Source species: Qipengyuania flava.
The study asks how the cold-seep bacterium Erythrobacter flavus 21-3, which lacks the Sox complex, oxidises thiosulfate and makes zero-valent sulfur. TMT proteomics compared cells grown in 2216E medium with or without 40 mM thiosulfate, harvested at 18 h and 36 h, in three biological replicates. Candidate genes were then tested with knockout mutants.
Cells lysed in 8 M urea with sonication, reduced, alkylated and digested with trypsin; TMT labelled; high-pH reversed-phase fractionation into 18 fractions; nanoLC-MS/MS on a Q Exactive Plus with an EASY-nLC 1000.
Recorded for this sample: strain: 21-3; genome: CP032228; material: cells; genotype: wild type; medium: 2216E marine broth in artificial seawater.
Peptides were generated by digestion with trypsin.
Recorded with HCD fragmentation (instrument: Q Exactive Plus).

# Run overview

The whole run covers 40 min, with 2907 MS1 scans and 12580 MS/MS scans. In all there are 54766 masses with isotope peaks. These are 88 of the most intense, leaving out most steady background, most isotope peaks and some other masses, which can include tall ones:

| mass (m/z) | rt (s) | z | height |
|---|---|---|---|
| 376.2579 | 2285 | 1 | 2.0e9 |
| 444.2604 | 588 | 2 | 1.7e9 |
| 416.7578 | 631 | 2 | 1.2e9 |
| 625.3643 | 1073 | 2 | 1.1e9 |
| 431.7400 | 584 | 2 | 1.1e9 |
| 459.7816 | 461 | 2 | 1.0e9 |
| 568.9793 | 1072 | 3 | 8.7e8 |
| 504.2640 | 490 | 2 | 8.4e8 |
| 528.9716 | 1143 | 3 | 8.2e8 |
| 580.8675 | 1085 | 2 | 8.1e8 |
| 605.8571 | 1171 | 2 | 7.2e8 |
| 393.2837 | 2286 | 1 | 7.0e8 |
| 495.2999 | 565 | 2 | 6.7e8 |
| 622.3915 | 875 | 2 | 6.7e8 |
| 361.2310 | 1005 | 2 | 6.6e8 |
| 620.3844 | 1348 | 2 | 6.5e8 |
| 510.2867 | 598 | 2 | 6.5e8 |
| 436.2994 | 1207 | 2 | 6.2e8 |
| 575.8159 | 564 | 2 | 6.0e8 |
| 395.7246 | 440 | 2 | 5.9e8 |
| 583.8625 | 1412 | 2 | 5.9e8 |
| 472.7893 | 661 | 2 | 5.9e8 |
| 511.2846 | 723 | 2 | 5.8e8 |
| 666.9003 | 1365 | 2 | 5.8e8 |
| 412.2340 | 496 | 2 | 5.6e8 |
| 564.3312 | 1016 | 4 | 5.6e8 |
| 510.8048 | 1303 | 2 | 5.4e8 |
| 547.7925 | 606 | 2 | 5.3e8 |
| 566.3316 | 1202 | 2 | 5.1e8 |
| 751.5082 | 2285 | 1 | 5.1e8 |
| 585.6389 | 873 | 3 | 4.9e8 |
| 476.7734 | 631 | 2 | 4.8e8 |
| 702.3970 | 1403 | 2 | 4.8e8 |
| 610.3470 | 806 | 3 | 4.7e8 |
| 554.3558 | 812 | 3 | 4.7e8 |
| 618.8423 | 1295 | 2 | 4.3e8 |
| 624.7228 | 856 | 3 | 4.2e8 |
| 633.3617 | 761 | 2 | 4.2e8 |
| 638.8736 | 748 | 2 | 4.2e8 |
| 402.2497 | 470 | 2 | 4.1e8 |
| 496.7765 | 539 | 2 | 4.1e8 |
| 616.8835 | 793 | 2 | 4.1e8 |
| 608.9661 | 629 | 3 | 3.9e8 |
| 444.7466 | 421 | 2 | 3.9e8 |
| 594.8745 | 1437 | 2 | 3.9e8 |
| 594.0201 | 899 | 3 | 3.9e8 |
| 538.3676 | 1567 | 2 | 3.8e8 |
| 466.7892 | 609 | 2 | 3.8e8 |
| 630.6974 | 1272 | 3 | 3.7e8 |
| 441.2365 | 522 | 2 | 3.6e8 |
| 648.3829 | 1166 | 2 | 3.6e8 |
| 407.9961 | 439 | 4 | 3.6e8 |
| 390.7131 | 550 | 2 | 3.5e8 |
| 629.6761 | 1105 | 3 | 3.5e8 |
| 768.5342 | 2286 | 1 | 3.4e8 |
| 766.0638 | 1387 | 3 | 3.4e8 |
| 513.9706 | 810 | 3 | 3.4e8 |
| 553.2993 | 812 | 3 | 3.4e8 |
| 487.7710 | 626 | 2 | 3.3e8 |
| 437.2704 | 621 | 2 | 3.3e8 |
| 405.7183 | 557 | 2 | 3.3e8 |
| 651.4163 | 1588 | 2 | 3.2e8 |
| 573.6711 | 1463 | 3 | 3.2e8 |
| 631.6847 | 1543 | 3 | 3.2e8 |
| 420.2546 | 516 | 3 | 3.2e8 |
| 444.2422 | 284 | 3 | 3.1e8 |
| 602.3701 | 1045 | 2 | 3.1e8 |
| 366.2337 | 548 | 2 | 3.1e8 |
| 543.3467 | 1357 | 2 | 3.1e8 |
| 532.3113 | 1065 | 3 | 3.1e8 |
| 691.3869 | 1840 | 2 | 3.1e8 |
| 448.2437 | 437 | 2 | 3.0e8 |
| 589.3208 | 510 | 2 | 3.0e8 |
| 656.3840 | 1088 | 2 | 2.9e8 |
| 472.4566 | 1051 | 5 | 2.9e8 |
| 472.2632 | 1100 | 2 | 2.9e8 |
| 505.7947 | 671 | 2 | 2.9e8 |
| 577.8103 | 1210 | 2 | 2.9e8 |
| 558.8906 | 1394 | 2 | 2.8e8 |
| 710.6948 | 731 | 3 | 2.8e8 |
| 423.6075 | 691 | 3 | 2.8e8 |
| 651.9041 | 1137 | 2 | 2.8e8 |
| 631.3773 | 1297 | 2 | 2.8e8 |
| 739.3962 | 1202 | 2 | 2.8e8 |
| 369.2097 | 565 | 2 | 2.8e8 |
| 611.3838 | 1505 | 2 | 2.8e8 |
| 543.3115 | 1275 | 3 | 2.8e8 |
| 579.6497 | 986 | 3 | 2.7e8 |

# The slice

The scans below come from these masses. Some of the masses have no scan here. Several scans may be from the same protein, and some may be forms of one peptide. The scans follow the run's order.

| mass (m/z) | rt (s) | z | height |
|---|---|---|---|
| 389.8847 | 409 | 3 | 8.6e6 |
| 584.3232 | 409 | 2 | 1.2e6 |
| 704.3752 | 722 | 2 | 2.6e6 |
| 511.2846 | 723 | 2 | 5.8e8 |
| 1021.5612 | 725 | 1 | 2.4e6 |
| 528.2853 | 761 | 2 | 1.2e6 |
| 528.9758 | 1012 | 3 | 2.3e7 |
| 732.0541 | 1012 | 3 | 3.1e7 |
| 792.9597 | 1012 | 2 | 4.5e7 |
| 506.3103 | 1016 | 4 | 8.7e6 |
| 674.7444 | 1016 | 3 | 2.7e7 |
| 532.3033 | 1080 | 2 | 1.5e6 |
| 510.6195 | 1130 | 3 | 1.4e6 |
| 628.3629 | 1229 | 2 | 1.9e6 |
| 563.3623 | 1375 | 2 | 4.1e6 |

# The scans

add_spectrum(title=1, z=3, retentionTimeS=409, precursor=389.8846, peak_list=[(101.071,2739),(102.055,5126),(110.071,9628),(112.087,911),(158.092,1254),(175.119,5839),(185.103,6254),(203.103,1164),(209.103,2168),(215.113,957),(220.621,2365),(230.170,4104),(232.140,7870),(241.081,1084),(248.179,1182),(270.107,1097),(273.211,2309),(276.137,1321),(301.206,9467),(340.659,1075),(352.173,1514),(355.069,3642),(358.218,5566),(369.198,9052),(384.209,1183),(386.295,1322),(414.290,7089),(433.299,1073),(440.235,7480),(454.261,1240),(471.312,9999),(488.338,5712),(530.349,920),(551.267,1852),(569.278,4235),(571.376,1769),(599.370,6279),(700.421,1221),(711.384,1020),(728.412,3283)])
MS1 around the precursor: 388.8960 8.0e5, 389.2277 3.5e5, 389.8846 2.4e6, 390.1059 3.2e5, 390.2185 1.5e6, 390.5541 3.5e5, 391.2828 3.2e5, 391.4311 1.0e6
Peptide: [TMT6plex]-ALGQEAHGR
ID confidence: 90%
Identified fragments:
b3 471.312
immonium H 110.071
b1 301.206
y3 369.198
y2 232.140
y4 440.235
b2 414.290
b4 599.370
y3 2+ 185.103
y1 175.119
immonium E 102.055
y5 569.278
intact tag 230.170
b5 728.412
immonium Q 101.071
y4 2+ 220.621
a1 273.211
int. AH 209.103
y5-H2O 551.267
a4 571.376
y3-NH3 352.173
a2 386.295
y5-H2O 2+ 276.137
y1-NH3 158.092
a5 700.421
parent-NH3 3+ 384.209
y6-NH3 2+ 340.659
b5-NH3 711.384
y2-NH3 215.113
immonium R-NH3 112.087

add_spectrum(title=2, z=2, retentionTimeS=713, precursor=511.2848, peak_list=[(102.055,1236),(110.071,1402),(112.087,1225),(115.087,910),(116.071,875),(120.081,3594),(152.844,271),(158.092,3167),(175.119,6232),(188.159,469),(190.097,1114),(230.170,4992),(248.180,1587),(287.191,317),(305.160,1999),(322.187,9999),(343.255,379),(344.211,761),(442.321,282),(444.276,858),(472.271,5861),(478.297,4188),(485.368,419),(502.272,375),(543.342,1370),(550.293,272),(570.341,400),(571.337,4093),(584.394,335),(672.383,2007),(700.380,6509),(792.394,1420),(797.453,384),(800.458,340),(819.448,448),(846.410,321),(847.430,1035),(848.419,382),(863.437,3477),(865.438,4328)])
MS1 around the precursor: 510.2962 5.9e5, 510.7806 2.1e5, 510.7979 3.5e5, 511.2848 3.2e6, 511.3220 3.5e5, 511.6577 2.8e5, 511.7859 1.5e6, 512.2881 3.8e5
Peptide: [TMT6plex]-GGQVEFR
ID confidence: 99%
Identified fragments:
y2 322.187
b5 700.380
y1 175.119
b3 472.271
intact tag 230.170
b4 571.337
immonium F 120.081
y1-NH3 158.092
a5 672.383
y2-NH3 305.160
a4 543.342
immonium E 102.055
immonium R-NH3 112.087
a3 444.276
b2 344.211
b1 287.191
y4 550.293

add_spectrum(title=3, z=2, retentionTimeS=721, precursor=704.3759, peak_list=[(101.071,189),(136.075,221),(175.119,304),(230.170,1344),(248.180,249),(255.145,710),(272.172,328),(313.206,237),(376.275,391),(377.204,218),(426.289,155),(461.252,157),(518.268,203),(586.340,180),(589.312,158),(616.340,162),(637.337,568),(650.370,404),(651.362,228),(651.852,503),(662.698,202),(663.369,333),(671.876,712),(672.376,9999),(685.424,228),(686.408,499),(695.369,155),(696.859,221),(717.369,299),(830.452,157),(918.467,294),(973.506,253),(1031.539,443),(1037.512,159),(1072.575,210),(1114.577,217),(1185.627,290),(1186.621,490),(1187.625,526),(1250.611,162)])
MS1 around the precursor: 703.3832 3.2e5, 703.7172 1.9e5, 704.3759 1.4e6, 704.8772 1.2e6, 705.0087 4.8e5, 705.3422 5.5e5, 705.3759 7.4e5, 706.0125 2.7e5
Peptide: [TMT6plex]-M[Oxidation]LGSGTSTGVPR
ID confidence: 90%
Identified fragments:
parent-CH4SO 2+ 672.376
intact tag 230.170
y2-NH3 255.145
y11 1031.539
y2 272.172
y1 175.119
y10 918.467
b1 377.204
b10-CH4SO 1072.575
y6 616.340
b9 1037.512
b2-CH4SO 426.289
parent-H2O 2+ 695.369

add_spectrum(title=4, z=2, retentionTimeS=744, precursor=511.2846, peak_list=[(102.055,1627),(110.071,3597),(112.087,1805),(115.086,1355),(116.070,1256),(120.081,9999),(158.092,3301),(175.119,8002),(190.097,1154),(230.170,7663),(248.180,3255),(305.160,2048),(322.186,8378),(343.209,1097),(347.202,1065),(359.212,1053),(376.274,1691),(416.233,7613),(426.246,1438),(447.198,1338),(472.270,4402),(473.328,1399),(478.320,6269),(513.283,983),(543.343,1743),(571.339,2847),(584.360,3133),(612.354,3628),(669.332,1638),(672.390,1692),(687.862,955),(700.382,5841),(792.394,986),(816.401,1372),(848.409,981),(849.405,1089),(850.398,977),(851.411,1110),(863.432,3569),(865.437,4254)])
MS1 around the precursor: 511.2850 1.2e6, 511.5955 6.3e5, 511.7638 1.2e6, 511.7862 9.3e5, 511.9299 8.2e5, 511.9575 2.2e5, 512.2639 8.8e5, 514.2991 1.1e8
The same precursor as scan 2. Shared peaks include that scan's b3, b4, b5, y1 and y2.
Peptide: [TMT6plex]-GGQVEFR
ID confidence: 98%
Identified fragments:
immonium F 120.081
y2 322.186
y1 175.119
intact tag 230.170
b5 700.382
b3 472.270
y1-NH3 158.092
b4 571.339
y2-NH3 305.160
immonium R-NH3 112.087
a4 543.343
a5 672.390
immonium E 102.055

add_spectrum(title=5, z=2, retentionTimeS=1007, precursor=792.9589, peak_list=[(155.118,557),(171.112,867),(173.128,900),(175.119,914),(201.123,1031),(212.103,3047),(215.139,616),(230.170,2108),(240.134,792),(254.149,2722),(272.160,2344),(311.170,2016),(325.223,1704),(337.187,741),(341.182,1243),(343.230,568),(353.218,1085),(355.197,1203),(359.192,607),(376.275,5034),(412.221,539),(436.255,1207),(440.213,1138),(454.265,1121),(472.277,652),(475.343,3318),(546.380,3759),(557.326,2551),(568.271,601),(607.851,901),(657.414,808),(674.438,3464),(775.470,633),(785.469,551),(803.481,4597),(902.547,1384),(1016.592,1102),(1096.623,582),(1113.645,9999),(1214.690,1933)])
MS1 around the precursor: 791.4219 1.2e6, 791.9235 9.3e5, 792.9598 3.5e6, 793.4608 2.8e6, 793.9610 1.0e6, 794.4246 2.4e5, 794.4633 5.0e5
Peptide: LGTVTPNVEQAVK[TMT6plex]
ID confidence: 99%
Identified fragments:
y8 1113.645
y1 376.275
y5 803.481
y3 546.380
y4 674.438
y2 475.343
int. PN 212.103
b3-H2O 254.149
y8 2+ 557.326
b3 272.160
intact tag 230.170
int. PNV 311.170
y9 1214.690
y6 902.547
int. PNVE 440.213
b5-H2O 454.265
y7 1016.592
b4-H2O 353.218
int. TV 201.123
y9 2+ 607.851
int. TV-CO 173.128
b2 171.112
y4-NH3 657.414
b5 472.277
int. GTVT 359.192
int. PNVEQ 568.271
y8-NH3 1096.623
y5-H2O 785.469
int. VTPN 412.221

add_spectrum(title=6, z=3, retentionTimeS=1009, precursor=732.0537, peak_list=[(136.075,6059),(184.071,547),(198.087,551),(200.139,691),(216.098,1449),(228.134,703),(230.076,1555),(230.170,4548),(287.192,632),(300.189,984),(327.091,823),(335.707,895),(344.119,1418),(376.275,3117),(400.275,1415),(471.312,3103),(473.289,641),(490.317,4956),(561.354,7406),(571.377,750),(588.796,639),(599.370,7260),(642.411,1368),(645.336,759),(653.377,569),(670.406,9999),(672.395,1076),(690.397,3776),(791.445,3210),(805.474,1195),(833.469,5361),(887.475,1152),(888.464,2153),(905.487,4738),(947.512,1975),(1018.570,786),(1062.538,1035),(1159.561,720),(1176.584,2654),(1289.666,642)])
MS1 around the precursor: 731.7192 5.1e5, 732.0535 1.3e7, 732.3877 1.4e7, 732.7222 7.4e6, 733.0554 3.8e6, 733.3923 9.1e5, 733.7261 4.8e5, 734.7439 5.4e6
Peptide: unidentified

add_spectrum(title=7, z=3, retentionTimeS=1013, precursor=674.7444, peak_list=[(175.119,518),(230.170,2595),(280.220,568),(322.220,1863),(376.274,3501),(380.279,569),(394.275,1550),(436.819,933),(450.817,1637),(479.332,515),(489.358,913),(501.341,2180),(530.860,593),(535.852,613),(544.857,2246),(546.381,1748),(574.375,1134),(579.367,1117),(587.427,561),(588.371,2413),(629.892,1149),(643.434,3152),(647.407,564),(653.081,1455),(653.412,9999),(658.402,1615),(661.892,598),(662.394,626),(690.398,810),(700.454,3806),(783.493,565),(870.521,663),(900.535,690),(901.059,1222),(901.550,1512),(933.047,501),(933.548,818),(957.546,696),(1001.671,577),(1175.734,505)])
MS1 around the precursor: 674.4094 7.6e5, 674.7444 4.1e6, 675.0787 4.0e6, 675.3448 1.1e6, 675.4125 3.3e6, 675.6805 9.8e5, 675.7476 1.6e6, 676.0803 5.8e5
Peptide: [TMT6plex]-K[TMT6plex]VTLTSSM[Oxidation]GPGLK[TMT6plex]
ID confidence: 99%
Identified fragments:
parent-CH4SO 3+ 653.412
y5 700.454
y1 376.274
y4 643.434
intact tag 230.170
b7 2+ 588.371
b6 2+ 544.857
b5 2+ 501.341
y4 2+ 322.220
y3 546.381
b4 2+ 450.817
b3 2+ 394.275
b7-H2O 2+ 579.367
y2 489.358
b9 2+ 690.398
y7-CH4SO 870.521
b8 2+ isotope 662.394
b6-H2O 2+ 535.852
b8 2+ 661.892
b5 1001.671
y6-CH4SO 783.493
b1 587.427
b7 1175.734

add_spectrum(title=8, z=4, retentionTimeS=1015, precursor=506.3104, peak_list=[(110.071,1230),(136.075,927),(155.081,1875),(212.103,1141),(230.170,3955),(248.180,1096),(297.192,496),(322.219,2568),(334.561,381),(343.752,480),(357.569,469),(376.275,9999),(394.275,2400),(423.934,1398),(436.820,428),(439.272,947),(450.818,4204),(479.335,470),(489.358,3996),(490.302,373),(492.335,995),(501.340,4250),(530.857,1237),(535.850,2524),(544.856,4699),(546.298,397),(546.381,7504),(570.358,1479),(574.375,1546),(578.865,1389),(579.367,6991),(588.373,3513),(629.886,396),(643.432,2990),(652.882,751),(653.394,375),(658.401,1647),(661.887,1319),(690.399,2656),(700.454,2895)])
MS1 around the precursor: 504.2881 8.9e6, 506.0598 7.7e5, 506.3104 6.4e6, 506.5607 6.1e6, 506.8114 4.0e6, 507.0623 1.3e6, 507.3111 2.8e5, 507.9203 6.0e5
Same neutral mass as scan 7, in a different charge state and at about the same time. Shared peaks include that scan's b8 2+, b9 2+, y1, y2, y3, y4, y4 2+ and y5.
Peptide: [TMT6plex]-K[TMT6plex]VTLTSSM[Oxidation]GPGLK[TMT6plex]
ID confidence: 99%
Identified fragments:
y1 376.275
y3 546.381
b7-H2O 2+ 579.367
b6 2+ 544.856
b5 2+ 501.340
b4 2+ 450.818
y2 489.358
intact tag 230.170
b7 2+ 588.373
y4 643.432
y5 700.454
b9 2+ 690.399
y4 2+ 322.219
b6-H2O 2+ 535.850
b3 2+ 394.275
int. GP 155.081
b8 2+ 661.887
int. GPG 212.103
b5-H2O 2+ 492.335
b8-H2O 2+ 652.882
b2 2+ 343.752

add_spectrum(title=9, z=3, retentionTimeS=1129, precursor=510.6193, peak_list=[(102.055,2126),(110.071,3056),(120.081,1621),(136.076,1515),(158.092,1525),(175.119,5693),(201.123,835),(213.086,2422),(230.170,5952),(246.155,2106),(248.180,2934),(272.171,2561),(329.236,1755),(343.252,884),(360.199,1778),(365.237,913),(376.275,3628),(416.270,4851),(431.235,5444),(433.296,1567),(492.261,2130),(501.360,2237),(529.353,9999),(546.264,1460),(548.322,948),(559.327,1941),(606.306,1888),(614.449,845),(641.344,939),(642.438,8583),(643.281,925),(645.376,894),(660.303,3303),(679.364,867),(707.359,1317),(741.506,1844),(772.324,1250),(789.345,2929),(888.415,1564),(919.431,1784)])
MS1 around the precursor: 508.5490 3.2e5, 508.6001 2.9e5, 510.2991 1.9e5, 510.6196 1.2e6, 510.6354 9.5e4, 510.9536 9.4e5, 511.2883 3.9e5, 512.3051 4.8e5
Peptide: [TMT6plex]-VSIIVENDAGQR
ID confidence: 99%
Identified fragments:
b3 529.353
b4 642.438
intact tag 230.170
y1 175.119
y4 431.235
b2 416.270
y6 660.303
y7 789.345
a3 501.360
immonium E 102.055
b5 741.506
y3 360.199
b1 329.236
y8 888.415
y1-NH3 158.092
y5 546.264
y7-NH3 772.324
y6-NH3 643.281
int. SI 201.123

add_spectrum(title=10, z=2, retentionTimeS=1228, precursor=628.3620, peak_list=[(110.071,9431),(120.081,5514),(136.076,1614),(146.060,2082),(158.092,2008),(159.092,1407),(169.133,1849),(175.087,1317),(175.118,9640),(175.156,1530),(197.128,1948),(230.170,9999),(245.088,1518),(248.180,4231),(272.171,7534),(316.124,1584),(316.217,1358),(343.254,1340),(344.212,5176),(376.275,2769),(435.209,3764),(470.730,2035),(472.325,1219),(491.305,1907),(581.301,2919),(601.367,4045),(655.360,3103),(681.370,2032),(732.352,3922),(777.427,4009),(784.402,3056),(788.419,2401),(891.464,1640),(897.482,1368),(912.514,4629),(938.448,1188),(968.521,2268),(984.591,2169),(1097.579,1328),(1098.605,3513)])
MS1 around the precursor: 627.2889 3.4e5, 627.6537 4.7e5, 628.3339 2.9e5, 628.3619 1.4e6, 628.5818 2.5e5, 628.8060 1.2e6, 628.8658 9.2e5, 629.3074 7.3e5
Peptide: [TMT6plex]-NPVDELAIR
ID confidence: 99%
Identified fragments:
intact tag 230.170
y1 175.118
b1 344.212
y8 912.514
y5 601.367
b4 655.360
b5 784.402
b7 968.521
y1-NH3 158.092
b6 897.482
a1 316.217
y4 472.325

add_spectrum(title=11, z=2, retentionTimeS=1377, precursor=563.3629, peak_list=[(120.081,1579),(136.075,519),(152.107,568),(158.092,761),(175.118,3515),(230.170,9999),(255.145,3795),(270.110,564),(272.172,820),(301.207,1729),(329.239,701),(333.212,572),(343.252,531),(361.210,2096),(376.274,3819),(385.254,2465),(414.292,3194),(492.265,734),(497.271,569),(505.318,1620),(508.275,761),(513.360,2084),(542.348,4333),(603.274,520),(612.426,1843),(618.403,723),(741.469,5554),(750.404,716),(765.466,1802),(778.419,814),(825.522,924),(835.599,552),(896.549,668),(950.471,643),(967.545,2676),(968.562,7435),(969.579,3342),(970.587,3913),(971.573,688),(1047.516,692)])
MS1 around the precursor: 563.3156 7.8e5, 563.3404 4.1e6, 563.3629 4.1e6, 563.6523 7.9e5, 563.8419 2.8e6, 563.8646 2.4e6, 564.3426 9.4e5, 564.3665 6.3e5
Peptide: [TMT6plex]-ALVVELPR
ID confidence: 99%
Identified fragments:
intact tag 230.170
b5 741.469
y2-NH3 255.145
y1 175.118
b2 414.292
y3 385.254
b3 513.360
b4 612.426
b1 301.207
y7 825.522
y2 272.172
y1-NH3 158.092
y4-NH3 497.271

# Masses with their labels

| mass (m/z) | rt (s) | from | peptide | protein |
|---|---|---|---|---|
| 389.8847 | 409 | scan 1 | [TMT6plex]-ALGQEAHGR | Putative pyruvate, phosphate dikinase regulatory protein (A0A3T1CEX6) |
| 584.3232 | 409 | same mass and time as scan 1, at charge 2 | [TMT6plex]-ALGQEAHGR | Putative pyruvate, phosphate dikinase regulatory protein (A0A3T1CEX6) |
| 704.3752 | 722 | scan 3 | [TMT6plex]-M[Oxidation]LGSGTSTGVPR | MBL fold metallo-hydrolase (A0A5P6NCT4) |
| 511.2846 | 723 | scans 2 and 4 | [TMT6plex]-GGQVEFR | rplA |
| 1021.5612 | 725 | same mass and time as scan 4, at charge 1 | [TMT6plex]-GGQVEFR | rplA |
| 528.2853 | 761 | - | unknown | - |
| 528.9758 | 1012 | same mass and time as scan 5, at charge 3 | LGTVTPNVEQAVK[TMT6plex] | rplA |
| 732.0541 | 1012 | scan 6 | unknown | - |
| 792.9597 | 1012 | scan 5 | LGTVTPNVEQAVK[TMT6plex] | rplA |
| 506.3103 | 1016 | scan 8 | [TMT6plex]-K[TMT6plex]VTLTSSM[Oxidation]GPGLK[TMT6plex] | rplA |
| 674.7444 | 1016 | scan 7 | [TMT6plex]-K[TMT6plex]VTLTSSM[Oxidation]GPGLK[TMT6plex] | rplA |
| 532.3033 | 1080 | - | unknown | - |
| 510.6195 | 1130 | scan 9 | [TMT6plex]-VSIIVENDAGQR | MBL fold metallo-hydrolase (A0A5P6NCT4) |
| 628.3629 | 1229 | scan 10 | [TMT6plex]-NPVDELAIR | HTH marR-type domain-containing protein (A0A5P6N7B8) |
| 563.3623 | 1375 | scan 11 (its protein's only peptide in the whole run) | [TMT6plex]-ALVVELPR | N-acyl homoserine lactonase family protein (A0A5P6NE65) (rests on one peptide) |

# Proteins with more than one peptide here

- Scans 2, 4, 5, 7 and 8: 3 peptides of Large ribosomal subunit protein uL1 (rplA, A0A222EY59, Qipengyuania flava). These scans cover residues 140-152, 156-162 and 209-221 of its 230 residues.
- Scans 3 and 9: 2 peptides of MBL fold metallo-hydrolase (D0Y83_10875, A0A5P6NCT4, Qipengyuania flava). These scans cover residues 5-16 and 36-47 of its 255 residues.